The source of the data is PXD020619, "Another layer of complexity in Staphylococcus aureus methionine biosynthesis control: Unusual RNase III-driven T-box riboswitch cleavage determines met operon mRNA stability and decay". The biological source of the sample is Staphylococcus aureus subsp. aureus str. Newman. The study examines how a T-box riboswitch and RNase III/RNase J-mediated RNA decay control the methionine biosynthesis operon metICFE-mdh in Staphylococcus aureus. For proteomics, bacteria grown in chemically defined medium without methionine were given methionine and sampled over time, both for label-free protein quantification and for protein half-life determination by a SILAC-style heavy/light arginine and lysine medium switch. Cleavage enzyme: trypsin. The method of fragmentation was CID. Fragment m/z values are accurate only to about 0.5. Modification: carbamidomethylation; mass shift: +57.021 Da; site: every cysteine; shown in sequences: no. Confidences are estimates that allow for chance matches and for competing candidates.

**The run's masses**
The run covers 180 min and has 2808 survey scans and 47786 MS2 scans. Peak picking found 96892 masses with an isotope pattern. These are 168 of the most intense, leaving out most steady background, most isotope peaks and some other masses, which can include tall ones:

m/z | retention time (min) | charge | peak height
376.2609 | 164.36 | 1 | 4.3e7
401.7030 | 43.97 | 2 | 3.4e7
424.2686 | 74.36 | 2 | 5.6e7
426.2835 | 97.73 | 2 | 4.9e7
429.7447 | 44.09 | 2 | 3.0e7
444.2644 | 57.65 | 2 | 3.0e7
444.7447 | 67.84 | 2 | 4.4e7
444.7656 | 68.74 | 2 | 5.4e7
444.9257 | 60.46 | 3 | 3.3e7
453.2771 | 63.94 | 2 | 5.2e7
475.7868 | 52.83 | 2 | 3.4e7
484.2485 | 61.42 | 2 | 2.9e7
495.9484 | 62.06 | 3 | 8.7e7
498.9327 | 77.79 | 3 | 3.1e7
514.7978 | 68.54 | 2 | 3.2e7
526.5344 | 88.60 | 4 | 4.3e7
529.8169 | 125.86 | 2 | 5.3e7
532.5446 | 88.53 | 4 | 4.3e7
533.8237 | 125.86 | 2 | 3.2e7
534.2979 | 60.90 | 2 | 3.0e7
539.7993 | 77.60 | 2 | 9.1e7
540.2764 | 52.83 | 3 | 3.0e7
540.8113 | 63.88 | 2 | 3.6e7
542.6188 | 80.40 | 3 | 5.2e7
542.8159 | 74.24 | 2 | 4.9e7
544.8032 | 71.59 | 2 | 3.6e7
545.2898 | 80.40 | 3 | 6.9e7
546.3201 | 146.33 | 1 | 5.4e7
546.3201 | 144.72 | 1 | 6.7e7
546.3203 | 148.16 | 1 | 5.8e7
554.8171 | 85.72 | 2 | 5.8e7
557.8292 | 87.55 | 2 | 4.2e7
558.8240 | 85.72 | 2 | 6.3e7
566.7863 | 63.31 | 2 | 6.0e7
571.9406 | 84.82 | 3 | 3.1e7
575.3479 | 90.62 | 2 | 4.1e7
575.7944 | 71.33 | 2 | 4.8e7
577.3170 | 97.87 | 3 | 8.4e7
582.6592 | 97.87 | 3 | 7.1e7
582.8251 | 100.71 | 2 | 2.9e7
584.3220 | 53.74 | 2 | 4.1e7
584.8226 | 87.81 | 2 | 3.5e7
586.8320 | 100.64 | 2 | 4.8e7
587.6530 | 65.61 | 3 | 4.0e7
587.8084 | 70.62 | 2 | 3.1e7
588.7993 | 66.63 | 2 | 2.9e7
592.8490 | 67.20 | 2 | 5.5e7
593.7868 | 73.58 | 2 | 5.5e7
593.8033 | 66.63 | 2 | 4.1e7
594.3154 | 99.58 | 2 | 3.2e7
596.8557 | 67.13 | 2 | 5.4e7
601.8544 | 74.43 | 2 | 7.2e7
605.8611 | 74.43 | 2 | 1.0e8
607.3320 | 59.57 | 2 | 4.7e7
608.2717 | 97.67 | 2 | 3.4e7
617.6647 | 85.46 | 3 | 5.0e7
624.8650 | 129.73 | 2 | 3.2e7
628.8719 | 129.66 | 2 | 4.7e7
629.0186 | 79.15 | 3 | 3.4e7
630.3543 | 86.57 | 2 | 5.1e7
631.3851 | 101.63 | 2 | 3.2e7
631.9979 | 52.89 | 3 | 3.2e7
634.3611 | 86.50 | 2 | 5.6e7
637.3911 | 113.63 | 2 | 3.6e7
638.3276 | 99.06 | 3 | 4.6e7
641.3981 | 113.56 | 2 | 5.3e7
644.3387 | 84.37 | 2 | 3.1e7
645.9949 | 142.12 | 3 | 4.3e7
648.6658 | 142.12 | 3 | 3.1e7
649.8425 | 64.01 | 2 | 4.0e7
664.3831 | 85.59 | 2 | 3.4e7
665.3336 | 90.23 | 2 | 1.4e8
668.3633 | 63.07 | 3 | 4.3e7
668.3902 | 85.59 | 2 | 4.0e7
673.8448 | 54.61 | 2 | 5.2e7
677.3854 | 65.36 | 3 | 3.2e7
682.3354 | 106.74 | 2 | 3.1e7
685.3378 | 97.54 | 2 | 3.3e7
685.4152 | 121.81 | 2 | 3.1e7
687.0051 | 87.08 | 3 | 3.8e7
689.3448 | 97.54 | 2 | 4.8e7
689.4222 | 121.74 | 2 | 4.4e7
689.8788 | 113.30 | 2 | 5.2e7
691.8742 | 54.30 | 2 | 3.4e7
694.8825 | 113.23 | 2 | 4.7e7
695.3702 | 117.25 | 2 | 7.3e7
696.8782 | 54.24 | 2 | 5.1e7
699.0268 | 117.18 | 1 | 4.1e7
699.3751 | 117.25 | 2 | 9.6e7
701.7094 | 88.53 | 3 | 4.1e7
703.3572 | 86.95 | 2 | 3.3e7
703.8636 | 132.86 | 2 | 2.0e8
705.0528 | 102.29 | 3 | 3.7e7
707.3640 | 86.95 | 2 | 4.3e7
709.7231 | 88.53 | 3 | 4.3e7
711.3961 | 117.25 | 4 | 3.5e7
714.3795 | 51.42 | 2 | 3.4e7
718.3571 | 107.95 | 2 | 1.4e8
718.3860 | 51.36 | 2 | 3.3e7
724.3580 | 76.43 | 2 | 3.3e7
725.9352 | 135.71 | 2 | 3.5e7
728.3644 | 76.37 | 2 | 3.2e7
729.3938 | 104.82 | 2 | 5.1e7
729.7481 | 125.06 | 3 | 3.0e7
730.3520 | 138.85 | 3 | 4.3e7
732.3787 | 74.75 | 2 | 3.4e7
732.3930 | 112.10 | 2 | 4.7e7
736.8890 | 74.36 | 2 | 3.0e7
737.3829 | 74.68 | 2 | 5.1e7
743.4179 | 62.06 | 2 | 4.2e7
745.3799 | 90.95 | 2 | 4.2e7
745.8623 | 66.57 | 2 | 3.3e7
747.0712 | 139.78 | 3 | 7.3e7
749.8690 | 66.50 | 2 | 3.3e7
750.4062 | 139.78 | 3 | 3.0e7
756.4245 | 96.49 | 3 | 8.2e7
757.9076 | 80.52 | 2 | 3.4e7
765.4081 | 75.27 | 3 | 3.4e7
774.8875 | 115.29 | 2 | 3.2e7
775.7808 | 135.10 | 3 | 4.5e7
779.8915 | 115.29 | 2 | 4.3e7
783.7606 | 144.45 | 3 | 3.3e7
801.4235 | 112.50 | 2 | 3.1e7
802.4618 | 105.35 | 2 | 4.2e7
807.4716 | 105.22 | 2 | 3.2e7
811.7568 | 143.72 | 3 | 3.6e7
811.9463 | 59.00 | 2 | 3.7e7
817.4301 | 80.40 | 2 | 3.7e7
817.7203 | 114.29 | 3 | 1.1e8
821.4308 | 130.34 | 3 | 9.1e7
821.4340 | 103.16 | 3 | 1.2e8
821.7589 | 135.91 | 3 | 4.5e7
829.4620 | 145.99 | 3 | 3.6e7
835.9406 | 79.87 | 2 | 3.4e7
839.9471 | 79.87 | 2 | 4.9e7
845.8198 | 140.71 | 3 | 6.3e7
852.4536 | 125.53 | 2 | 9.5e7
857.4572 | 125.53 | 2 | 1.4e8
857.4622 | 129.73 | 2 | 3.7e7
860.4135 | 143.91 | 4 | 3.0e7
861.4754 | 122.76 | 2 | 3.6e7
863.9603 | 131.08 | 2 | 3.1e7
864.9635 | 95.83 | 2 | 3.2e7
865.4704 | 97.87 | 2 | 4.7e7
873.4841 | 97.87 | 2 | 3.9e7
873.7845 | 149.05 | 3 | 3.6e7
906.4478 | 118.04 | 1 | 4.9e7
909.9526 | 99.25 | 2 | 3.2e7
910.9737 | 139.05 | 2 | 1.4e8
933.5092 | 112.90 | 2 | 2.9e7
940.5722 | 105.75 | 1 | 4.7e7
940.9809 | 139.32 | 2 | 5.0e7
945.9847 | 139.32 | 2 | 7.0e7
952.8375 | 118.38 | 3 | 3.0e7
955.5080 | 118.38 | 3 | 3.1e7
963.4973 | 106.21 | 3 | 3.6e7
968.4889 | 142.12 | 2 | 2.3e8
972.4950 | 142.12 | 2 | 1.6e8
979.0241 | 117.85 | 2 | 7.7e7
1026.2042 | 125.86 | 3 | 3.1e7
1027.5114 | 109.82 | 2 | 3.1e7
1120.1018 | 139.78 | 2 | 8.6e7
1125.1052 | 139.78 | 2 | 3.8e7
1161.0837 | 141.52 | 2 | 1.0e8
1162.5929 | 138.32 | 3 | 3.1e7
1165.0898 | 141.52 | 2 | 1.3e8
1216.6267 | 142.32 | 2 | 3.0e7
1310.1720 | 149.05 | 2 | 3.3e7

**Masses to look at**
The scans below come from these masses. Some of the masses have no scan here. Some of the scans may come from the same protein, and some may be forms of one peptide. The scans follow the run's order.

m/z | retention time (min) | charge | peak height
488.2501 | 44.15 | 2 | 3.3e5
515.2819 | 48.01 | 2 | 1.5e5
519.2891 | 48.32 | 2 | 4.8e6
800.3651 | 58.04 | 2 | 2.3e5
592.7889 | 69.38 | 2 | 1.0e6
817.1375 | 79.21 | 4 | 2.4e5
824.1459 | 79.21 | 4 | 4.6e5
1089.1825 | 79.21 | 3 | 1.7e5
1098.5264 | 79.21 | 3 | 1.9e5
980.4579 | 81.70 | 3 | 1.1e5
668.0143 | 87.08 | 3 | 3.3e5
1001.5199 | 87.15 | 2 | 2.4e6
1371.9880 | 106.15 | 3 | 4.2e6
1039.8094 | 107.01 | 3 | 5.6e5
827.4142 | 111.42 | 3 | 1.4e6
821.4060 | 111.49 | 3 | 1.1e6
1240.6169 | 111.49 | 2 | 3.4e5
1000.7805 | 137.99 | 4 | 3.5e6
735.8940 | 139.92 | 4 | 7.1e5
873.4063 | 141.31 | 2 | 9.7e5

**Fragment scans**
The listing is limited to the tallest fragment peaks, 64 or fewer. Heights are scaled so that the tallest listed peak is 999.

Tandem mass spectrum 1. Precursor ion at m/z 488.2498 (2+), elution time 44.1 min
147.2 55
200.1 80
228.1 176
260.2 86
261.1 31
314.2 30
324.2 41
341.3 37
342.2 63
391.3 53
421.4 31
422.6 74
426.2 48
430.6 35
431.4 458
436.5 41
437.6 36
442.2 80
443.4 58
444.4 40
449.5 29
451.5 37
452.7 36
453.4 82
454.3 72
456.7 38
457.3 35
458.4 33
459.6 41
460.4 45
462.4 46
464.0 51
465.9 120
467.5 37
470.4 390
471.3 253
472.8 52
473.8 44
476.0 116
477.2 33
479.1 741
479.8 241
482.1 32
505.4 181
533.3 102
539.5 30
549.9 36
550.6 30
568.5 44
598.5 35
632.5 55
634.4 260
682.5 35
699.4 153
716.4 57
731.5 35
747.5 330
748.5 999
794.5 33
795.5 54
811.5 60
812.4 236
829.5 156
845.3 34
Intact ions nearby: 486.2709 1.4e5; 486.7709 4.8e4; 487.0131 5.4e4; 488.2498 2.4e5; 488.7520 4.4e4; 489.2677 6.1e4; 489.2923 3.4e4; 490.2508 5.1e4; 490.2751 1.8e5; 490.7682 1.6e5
Call: GGINENMIK [0.99]
Protein: Uncharacterized protein (NWMN_1497, A0A0H3K8F9)
Assigned peaks: 748.5 [y6]; 479.1 [precursor-H2O(2+)]; 431.4 [y7(2+)]; 634.4 [y5]; 471.3 [b5]; 812.4 [b8-NH3]; 505.4 [y4]; 228.1 [b3]; 829.5 [b8]; 699.4 [b7-NH3]; 260.2 [y2]; 453.4 [b5-H2O]; 200.1 [a3]; 342.2 [b4]; 811.5 [b8-H2O]; 716.4 [b7]; 147.2 [y1]; 391.3 [y3]; 324.2 [b4-H2O]; 314.2 [a4]

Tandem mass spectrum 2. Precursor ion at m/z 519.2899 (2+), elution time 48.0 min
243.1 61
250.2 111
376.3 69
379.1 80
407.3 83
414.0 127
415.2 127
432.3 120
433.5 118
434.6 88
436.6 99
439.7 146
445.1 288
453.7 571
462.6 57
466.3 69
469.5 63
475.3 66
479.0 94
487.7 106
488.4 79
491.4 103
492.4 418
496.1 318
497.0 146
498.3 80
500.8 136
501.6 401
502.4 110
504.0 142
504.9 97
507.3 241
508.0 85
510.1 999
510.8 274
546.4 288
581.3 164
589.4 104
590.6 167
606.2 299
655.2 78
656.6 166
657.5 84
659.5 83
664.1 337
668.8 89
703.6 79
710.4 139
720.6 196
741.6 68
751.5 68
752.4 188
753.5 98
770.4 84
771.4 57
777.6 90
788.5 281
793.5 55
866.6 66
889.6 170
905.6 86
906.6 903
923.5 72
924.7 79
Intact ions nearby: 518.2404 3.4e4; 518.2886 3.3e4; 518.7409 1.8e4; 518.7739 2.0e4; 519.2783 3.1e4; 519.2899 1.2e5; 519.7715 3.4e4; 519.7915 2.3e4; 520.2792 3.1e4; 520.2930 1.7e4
Call: LK(+8.01)ELNNGEL [0.99]
Protein: Peptide chain release factor 1 (prfA, A6QIW2)
Assigned peaks: 510.1 [precursor-H2O(2+)]; 906.6 [b8]; 492.4 [b4]; 546.4 [y5]; 788.5 [y7]; 720.6 [b6]; 889.6 [b8-NH3]; 432.3 [y4]; 250.2 [b2]; 589.4 [b5-NH3]; 777.6 [b7]; 770.4 [y7-H2O]; 659.5 [y6]; 703.6 [b6-NH3]; 924.7 [y8]; 475.3 [b4-NH3]

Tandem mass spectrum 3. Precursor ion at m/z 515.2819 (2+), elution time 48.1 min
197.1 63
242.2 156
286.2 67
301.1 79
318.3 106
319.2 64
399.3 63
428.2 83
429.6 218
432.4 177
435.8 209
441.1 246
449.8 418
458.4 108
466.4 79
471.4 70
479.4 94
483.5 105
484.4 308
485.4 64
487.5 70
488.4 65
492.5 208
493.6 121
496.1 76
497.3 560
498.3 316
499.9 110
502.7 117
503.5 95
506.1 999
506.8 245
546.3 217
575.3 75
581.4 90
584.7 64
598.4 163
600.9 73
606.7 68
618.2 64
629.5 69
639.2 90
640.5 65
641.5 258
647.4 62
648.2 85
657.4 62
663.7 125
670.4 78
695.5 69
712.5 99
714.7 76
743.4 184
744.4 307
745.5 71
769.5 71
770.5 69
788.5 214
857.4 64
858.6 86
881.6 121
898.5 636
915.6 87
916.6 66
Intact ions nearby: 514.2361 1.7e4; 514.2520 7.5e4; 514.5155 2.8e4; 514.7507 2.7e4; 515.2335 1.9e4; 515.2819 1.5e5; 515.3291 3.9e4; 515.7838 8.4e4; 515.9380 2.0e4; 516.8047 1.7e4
Compared with scan 2, this peptide measures about 8.02 Da lighter. The peaks in common include that scan's y4, y5 and y7. Moved by the same mass: that scan's b2 to 242.2, b4 to 484.4, b6 to 712.5, b7 to 769.5, b8 to 898.5.
Call: LKELNNGEL [0.99]
Protein: Peptide chain release factor 1 (prfA, A6QIW2)
Assigned peaks: 506.1 [precursor-H2O(2+)]; 898.5 [b8]; 449.8 [b8(2+) or y8-H2O(2+)]; 484.4 [b4]; 546.3 [y5]; 788.5 [y7]; 432.4 [y4]; 598.4 [b5]; 242.2 [b2]; 881.6 [b8-NH3]; 318.3 [y3]; 712.5 [b6]; 581.4 [b5-NH3]; 466.4 [b4-H2O]; 769.5 [b7]; 695.5 [b6-NH3]; 485.4 [b4 M+1]

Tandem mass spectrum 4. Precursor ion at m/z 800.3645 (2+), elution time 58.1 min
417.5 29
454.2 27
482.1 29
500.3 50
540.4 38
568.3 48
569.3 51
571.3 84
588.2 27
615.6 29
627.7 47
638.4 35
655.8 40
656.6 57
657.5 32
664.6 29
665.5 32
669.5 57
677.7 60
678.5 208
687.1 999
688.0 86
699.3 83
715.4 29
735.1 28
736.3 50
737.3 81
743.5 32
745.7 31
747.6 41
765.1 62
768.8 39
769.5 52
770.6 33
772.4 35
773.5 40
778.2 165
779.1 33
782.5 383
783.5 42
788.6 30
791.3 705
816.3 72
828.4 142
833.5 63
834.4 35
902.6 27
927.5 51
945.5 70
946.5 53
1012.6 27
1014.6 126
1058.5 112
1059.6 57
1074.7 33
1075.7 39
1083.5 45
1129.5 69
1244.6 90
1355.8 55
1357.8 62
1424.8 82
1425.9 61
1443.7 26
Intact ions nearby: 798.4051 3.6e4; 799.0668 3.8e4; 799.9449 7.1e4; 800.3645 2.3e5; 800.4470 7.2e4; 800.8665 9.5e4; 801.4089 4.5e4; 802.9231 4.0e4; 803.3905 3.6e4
Call: QNIDDSVEQAEESK(+8.01) [0.99]
Protein: Protein GrpE (grpE, A6QHC4)
Assigned peaks: 791.3 [precursor-H2O(2+)]; 828.4 [y7]; 1014.6 [y9]; 1244.6 [y11]; 571.3 [y5]; 699.3 [y6]; 1129.5 [y10]; 1357.8 [y12]; 927.5 [y8]; 569.3 [b5-NH3]; 736.3 [y13(2+)]; 500.3 [y4]; 568.3 [b5-H2O]; 1083.5 [b10-NH3]; 772.4 [b7]; 454.2 [b4-NH3]

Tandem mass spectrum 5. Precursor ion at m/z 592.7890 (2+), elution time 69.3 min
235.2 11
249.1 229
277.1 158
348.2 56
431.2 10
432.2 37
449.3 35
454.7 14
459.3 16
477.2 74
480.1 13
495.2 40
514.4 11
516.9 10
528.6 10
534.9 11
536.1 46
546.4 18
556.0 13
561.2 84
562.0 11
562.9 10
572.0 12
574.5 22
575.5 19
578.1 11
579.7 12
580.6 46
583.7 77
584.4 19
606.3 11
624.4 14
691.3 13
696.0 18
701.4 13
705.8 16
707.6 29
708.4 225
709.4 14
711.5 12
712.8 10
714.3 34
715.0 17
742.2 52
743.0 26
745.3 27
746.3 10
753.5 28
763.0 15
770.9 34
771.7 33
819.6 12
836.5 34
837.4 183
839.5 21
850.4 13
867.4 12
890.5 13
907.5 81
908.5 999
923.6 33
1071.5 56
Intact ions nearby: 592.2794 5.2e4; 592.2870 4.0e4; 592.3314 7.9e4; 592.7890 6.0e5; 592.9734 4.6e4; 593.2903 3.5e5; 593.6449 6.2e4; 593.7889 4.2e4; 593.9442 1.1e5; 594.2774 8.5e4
Call: LYAEFENYK(+8.01) [0.99]
Protein: Protein GrpE (grpE, A6QHC4)
Assigned peaks: 908.5 [y7]; 249.1 [a2]; 708.4 [y5]; 837.4 [y6]; 277.1 [b2]; 561.2 [y4]; 477.2 [b4]; 348.2 [b3]; 1071.5 [y8]; 432.2 [y3]; 449.3 [a4]; 753.5 [b6]; 709.4 [y5 M+1]; 562.0 [y4 M+1]

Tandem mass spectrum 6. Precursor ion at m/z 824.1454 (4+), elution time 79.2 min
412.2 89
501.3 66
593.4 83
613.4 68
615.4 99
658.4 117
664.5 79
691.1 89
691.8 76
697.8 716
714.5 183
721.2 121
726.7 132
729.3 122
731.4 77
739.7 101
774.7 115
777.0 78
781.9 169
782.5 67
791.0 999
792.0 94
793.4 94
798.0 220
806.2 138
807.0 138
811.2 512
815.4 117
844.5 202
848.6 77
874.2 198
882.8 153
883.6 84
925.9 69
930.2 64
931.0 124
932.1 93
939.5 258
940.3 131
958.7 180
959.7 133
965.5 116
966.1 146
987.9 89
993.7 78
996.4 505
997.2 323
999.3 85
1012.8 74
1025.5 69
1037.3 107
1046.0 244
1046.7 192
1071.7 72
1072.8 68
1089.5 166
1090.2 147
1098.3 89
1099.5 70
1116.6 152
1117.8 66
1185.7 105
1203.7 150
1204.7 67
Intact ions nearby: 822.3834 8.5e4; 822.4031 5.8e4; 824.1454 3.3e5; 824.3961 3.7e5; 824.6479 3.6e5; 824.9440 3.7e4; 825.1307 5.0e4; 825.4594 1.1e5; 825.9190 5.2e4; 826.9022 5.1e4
Call: DGEDFK(+8.01)R(+10.01)PSSVSGSIPSINVSGSQDNNTTNR(+10.01) [0.99]
Protein: Penicillin binding protein 2 (pbpB, A0A0H3KCS5)
Assigned peaks: 791.0 [b15(2+)]; 697.8 [b20(3+)]; 996.4 [b19(2+)]; 939.5 [b18(2+)]; 1046.0 [b20(2+)]; 844.5 [y7]; 874.2 [b17-H2O(2+)]; 1089.5 [b21(2+)]; 1116.6 [y10]; 1203.7 [y11]; 729.3 [y6]; 1037.3 [b20-H2O(2+) or b30(3+)]; 1185.7 [y11-H2O]; 615.4 [y5]; 691.1 [b13(2+)]; 1099.5 [y10-NH3]; 1204.7 [y11 M+1]; 1117.8 [y10 M+1]; 501.3 [y4]

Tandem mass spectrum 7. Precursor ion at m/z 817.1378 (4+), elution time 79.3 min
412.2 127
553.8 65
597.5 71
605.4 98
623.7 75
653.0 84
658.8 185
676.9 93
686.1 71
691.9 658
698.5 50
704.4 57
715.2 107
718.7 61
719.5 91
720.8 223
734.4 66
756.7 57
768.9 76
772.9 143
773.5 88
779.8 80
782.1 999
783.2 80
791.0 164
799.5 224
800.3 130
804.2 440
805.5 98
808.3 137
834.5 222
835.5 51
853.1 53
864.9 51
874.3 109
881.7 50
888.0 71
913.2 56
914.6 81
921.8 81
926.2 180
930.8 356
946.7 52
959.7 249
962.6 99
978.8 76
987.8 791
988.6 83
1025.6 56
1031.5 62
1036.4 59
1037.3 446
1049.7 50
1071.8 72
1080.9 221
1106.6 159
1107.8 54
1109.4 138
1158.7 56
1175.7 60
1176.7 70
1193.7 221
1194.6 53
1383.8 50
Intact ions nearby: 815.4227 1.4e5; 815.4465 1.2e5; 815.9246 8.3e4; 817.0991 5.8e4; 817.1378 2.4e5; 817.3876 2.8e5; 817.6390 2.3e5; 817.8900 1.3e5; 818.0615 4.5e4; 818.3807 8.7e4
Call: DGEDFKRPSSVSGSIPSINVSGSQDNNTTNR [0.99]
Protein: Penicillin binding protein 2 (pbpB, A0A0H3KCS5)
Assigned peaks: 782.1 [b15(2+)]; 987.8 [b19(2+)]; 691.9 [b20(3+)]; 1037.3 [b20(2+)]; 804.2 [y15(2+)]; 930.8 [b18(2+)]; 959.7 [b28(3+)]; 720.8 [b21(3+)]; 834.5 [y7]; 1193.7 [y11]; 1080.9 [b21(2+)]; 658.8 [b19(3+)]; 926.2 [b27(3+)]; 1106.6 [y10]; 1109.4 [b22(2+)]; 874.3 [b17(2+)]; 962.6 [y8]; 605.4 [y5]; 719.5 [y6]; 921.8 [b18-H2O(2+)]; 1071.8 [b21-H2O(2+)]; 597.5 [y11(2+)]; 1176.7 [y11-NH3]; 1031.5 [y9-H2O]; 1175.7 [y11-H2O]; 1107.8 [y10 M+1]; 1194.6 [y11 M+1]; 835.5 [y7 M+1]; 1049.7 [y9]

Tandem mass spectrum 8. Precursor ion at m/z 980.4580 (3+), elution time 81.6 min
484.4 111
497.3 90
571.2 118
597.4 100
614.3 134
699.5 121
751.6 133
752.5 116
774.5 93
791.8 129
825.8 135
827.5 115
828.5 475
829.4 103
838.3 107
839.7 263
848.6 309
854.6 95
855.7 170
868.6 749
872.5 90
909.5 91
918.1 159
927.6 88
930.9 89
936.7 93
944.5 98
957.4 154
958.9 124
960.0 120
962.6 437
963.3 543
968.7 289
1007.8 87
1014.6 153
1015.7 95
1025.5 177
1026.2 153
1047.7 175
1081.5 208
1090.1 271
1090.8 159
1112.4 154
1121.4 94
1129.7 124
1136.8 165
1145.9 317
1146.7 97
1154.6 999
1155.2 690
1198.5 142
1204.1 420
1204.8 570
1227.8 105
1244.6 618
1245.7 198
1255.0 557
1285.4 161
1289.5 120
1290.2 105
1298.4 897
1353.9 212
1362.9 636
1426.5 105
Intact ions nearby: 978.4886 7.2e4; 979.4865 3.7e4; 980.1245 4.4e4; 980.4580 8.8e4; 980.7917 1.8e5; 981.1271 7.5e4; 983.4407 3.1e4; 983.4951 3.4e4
Against scan 4, this peptide measures about 1339.64 Da heavier. The peaks in common include scan 4's y5, y6, y7, y8, y9, y10 and y11.
Call: NTESTVEETNVK(+8.01)QNIDDSVEQAEESK(+8.01) [0.99]
Protein: Protein GrpE (grpE, A6QHC4)
Assigned peaks: 1154.6 [y20(2+)]; 1298.4 [y23(2+)]; 868.6 [y15(2+)]; 1362.9 [y24(2+)]; 1244.6 [y11]; 1255.0 [y22(2+)]; 963.3 [b17(2+)]; 828.5 [y7]; 1204.1 [y21(2+)]; 848.6 [b15(2+)]; 1090.1 [y19(2+)]; 839.7 [b15-H2O(2+)]; 1245.7 [y11 M+1]; 1025.5 [y18(2+)]; 1047.7 [b19-H2O(2+)]; 1285.4 [b23(2+)]; 918.1 [y16(2+)]; 1014.6 [y9]; 614.3 [b6-H2O]; 1129.7 [y10]; 699.5 [y6]; 571.2 [y5]; 829.4 [y7 M+1]; 1015.7 [y9 M+1]; 1121.4 [b20(2+)]; 872.5 [b8-H2O]; 927.6 [y8]

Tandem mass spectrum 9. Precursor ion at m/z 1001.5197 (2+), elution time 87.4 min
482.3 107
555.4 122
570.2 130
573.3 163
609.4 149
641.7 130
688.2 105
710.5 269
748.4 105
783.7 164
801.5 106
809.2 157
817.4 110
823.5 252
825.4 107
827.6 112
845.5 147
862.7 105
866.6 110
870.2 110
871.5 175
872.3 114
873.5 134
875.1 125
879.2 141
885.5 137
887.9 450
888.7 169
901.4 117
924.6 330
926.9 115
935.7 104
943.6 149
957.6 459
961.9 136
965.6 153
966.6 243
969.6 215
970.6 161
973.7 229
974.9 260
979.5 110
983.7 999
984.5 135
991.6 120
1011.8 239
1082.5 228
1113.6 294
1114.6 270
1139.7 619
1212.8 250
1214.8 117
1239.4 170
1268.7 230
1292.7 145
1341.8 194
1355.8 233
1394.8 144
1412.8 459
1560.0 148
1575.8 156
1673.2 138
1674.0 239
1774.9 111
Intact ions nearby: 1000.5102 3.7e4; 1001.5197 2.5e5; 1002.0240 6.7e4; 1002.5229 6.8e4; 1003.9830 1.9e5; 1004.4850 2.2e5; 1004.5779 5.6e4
Call: NLTGGFGSEGASTLTQQVVK(+8.01) [0.99]
Protein: Penicillin binding protein 2 (pbpB, A0A0H3KCS5)
Assigned peaks: 1139.7 [y11]; 1412.8 [y14]; 887.9 [y18(2+)]; 924.6 [y8]; 710.5 [y6]; 823.5 [y7]; 1011.8 [y9]; 1674.0 [y17]; 1355.8 [y13]; 1268.7 [y12]; 573.3 [b6-NH3]; 809.2 [y16(2+)]; 609.4 [y5]; 1560.0 [y15]; 845.5 [b9-H2O]; 1292.7 [b14]; 991.6 [b11]; 1774.9 [y18]

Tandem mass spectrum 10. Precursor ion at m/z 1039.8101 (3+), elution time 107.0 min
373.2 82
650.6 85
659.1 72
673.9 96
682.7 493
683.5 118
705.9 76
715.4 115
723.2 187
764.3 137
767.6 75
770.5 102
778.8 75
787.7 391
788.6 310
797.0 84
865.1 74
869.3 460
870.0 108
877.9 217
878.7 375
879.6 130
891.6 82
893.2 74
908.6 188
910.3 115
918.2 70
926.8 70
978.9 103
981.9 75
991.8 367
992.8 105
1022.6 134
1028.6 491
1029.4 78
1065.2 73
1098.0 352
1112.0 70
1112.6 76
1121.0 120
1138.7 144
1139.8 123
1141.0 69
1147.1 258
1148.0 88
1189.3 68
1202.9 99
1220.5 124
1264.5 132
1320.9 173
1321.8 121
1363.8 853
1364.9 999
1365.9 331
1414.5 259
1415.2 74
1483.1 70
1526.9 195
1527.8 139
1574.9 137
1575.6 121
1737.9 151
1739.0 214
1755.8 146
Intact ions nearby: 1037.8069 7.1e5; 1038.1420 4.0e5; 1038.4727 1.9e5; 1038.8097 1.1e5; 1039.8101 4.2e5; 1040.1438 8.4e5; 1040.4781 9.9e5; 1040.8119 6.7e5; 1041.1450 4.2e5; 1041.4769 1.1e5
Call: QYGENSFVGHSQQEYPQFLYENVMSK(+8.01) [0.90]
Protein: Penicillin binding protein 2 (pbpB, A0A0H3KCS5)
Assigned peaks: 1363.8 [y11]; 682.7 [y11(2+)]; 787.7 [b14-H2O(2+)]; 878.7 [y7]; 991.8 [y8]; 877.9 [b15(2+)]; 1526.9 [y12]; 908.6 [b8-NH3]; 723.2 [b13-H2O(2+)]; 1320.9 [y22(2+)]; 1138.7 [y9]; 1527.8 [y12 M+1]; 764.3 [y12(2+)]; 879.6 [y7 M+1]; 1220.5 [y20(2+)]; 1139.8 [y9 M+1]; 715.4 [y6]; 992.8 [y8 M+1]; 373.2 [y3]; 926.8 [b16(2+)]

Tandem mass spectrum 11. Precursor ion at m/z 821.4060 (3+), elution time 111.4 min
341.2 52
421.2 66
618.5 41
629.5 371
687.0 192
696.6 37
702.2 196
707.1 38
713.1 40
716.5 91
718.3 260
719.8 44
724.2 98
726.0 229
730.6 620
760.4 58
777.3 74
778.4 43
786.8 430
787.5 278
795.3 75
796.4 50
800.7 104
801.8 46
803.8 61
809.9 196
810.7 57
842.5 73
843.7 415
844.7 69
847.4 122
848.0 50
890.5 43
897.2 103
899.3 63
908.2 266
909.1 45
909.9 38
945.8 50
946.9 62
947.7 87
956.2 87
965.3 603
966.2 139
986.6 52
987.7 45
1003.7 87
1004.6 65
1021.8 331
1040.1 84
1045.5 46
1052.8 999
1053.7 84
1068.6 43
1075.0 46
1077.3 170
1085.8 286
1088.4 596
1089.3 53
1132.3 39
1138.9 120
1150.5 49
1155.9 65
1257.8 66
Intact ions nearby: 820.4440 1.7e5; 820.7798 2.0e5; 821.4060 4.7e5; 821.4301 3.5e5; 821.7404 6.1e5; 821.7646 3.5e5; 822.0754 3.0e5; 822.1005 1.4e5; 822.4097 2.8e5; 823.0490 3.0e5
Call: YEQLNELLSDPDVVNDSDKLR [0.99]
Protein: Peptide chain release factor 1 (prfA, A6QIW2)
Assigned peaks: 730.6 [y13(2+)]; 965.3 [y17(2+)]; 1088.4 [b19(2+)]; 786.8 [y14(2+)]; 843.7 [y15(2+)]; 629.5 [y11(2+)]; 1021.8 [y18(2+)]; 1085.8 [y19(2+)]; 908.2 [y16(2+)]; 687.0 [y12(2+)]; 847.4 [y7]; 724.2 [y19(3+)]; 716.5 [y6-NH3]; 1003.7 [b8]; 956.2 [y17-H2O(2+)]; 777.3 [b6]; 1257.8 [y11]; 421.2 [b3]; 1004.6 [b8 M+1]; 760.4 [b6-NH3]; 1045.5 [y9]; 778.4 [b6 M+1]; 890.5 [b7]; 618.5 [y5]

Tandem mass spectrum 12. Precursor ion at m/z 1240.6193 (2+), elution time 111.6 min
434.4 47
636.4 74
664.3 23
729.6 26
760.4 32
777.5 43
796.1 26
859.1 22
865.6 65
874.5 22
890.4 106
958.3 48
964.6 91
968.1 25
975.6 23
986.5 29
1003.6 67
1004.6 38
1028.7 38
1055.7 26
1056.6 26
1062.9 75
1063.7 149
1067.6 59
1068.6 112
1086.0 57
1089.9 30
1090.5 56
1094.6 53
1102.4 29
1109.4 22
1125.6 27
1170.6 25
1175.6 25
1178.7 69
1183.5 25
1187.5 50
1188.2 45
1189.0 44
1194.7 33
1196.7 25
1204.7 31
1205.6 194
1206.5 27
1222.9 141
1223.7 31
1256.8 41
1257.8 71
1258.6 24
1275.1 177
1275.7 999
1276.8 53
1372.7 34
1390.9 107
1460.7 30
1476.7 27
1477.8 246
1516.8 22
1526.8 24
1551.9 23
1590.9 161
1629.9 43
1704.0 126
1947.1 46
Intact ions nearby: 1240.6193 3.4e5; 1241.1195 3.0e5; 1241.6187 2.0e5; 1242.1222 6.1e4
Compared with scan 11, the neutral mass is about 18.03 Da heavier. Shared peaks include that scan's b6, b7 and b8. Shifted by that mass, divided by the ion's charge: scan 11's y5 to 636.4, y7 to 865.6, y9 to 1063.7, y11 to 1275.7, y14(2+) to 796.1.
Call: YEQLNELLSDPDVVNDSDK(+8.01)LR(+10.01) [0.99]
Protein: Peptide chain release factor 1 (prfA, A6QIW2)
Assigned peaks: 1275.7 [y11]; 1477.8 [y13]; 1205.6 [b10]; 1590.9 [y14]; 1063.7 [y9]; 1704.0 [y15]; 1390.9 [y12]; 890.4 [b7]; 964.6 [y8]; 636.4 [y5]; 1257.8 [y11-H2O]; 1178.7 [y10]; 1003.6 [b8]; 865.6 [y7]; 1090.5 [b9]; 1276.8 [y11 M+1]; 1094.6 [y19(2+)]; 434.4 [y3]; 1947.1 [y17]; 777.5 [b6]; 1004.6 [b8 M+1]; 1372.7 [y12-H2O]; 760.4 [b6-NH3]; 1460.7 [y13-NH3]; 986.5 [b8-NH3]; 1206.5 [b10 M+1]; 796.1 [y14(2+)]; 975.6 [a8]; 1516.8 [b13]

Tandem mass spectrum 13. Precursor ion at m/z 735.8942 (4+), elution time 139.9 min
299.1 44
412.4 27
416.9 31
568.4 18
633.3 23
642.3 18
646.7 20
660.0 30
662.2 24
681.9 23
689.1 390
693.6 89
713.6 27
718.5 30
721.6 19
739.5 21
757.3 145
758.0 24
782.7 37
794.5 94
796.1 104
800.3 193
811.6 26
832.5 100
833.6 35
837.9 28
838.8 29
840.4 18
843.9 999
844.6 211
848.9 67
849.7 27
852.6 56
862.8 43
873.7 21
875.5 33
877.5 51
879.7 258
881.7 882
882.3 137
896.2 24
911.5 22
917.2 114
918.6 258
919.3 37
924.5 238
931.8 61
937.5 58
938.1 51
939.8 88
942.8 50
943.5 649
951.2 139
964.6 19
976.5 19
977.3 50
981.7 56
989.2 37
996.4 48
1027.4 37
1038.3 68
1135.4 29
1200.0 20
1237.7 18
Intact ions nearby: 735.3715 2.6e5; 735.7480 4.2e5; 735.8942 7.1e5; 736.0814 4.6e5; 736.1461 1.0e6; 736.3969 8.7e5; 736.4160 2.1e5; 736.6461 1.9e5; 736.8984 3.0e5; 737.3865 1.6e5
Call: LGQIMEGHLEEIIDALTLSEQTDK(+8.01)LK(+8.01) [0.99]
Protein: Peptide chain release factor 1 (prfA, A6QIW2)
Assigned peaks: 843.9 [y22(3+)]; 943.5 [y25(3+)]; 924.5 [y24(3+)]; 800.3 [y21(3+)]; 757.3 [y20(3+)]; 882.3 [b16(2+)]; 917.2 [y16(2+)]; 796.1 [y14(2+)]; 1038.3 [y18(2+)]; 852.6 [y15(2+)]; 981.7 [y17(2+)]; 877.5 [y7]; 299.1 [b3]; 989.2 [b18(2+)]; 1135.4 [y20(2+)]; 412.4 [b4]; 739.5 [y13(2+)]; 1237.7 [b11]

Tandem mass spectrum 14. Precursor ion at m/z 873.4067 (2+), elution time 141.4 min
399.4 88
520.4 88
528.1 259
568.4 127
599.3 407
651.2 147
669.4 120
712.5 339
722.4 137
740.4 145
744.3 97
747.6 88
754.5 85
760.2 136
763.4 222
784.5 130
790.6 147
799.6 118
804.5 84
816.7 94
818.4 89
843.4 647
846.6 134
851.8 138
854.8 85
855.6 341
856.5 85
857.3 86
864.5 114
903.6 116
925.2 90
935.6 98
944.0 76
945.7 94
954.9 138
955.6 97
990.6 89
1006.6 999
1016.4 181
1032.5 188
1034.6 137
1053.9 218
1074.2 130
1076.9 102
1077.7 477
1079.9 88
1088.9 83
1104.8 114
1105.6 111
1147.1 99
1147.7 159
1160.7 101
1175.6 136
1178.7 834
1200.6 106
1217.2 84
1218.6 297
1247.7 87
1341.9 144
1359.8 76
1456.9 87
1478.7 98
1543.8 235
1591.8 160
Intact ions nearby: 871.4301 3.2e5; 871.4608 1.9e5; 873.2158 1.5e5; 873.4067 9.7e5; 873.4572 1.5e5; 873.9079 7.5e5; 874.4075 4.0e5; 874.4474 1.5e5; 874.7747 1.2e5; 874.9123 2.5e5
Call: AMSDYTAYMLAEMLK(+8.01) [0.99]
Protein: Penicillin binding protein 2 (pbpB, A0A0H3KCS5)
Assigned peaks: 1006.6 [y8]; 1178.7 [y10]; 843.4 [y7]; 1077.7 [y9]; 599.3 [y5]; 712.5 [y6]; 1218.6 [b11]; 1543.8 [y13]; 1591.8 [b14]; 1147.7 [b10]; 740.4 [b7]; 1341.9 [y11]; 1034.6 [b9]; 722.4 [b7-H2O]; 568.4 [b5]; 669.4 [b6]; 903.6 [b8]; 864.5 [precursor-H2O(2+)]; 1200.6 [b11-H2O]; 1160.7 [y10-H2O]; 1478.7 [b13]; 399.4 [y3]; 1456.9 [y12]

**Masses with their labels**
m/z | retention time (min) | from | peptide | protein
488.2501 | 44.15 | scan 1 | GGINENMIK | Uncharacterized protein (A0A0H3K8F9)
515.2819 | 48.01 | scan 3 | LKELNNGEL | prfA
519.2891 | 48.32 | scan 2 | LK(+8.01)ELNNGEL | prfA
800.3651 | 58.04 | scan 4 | QNIDDSVEQAEESK(+8.01) | grpE
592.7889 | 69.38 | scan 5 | LYAEFENYK(+8.01) | grpE
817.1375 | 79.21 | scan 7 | DGEDFKRPSSVSGSIPSINVSGSQDNNTTNR | pbpB
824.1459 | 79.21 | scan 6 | DGEDFK(+8.01)R(+10.01)PSSVSGSIPSINVSGSQDNNTTNR(+10.01) | pbpB
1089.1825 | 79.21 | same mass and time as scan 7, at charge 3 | DGEDFKRPSSVSGSIPSINVSGSQDNNTTNR | pbpB
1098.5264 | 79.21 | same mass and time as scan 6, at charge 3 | DGEDFK(+8.01)R(+10.01)PSSVSGSIPSINVSGSQDNNTTNR(+10.01) | pbpB
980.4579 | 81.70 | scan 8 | NTESTVEETNVK(+8.01)QNIDDSVEQAEESK(+8.01) | grpE
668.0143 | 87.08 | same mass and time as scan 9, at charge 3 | NLTGGFGSEGASTLTQQVVK(+8.01) | pbpB
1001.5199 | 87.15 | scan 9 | NLTGGFGSEGASTLTQQVVK(+8.01) | pbpB
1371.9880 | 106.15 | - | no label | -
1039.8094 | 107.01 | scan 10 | QYGENSFVGHSQQEYPQFLYENVMSK(+8.01) | pbpB
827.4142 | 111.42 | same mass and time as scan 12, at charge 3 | YEQLNELLSDPDVVNDSDK(+8.01)LR(+10.01) | prfA
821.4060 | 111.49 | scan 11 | YEQLNELLSDPDVVNDSDKLR | prfA
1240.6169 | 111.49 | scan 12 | YEQLNELLSDPDVVNDSDK(+8.01)LR(+10.01) | prfA
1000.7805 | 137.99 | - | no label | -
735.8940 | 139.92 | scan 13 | LGQIMEGHLEEIIDALTLSEQTDK(+8.01)LK(+8.01) | prfA
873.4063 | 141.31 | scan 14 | AMSDYTAYMLAEMLK(+8.01) | pbpB

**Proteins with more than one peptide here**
- Scans 2, 3, 11, 12 and 13: 3 peptides of Peptide chain release factor 1 (prfA, A6QIW2). These scans cover residues 12-32 and 326-358 of its 358 residues.
- Scans 4, 5 and 8: 3 peptides of Protein GrpE (grpE, A6QHC4). These scans cover residues 11-36 and 80-88 of its 208 residues.
- Scans 6, 7, 9, 10 and 14: 4 peptides of Penicillin binding protein 2 (pbpB, A0A0H3KCS5). These scans cover residues 136-155, 547-561, 629-654 and 659-689 of its 727 residues.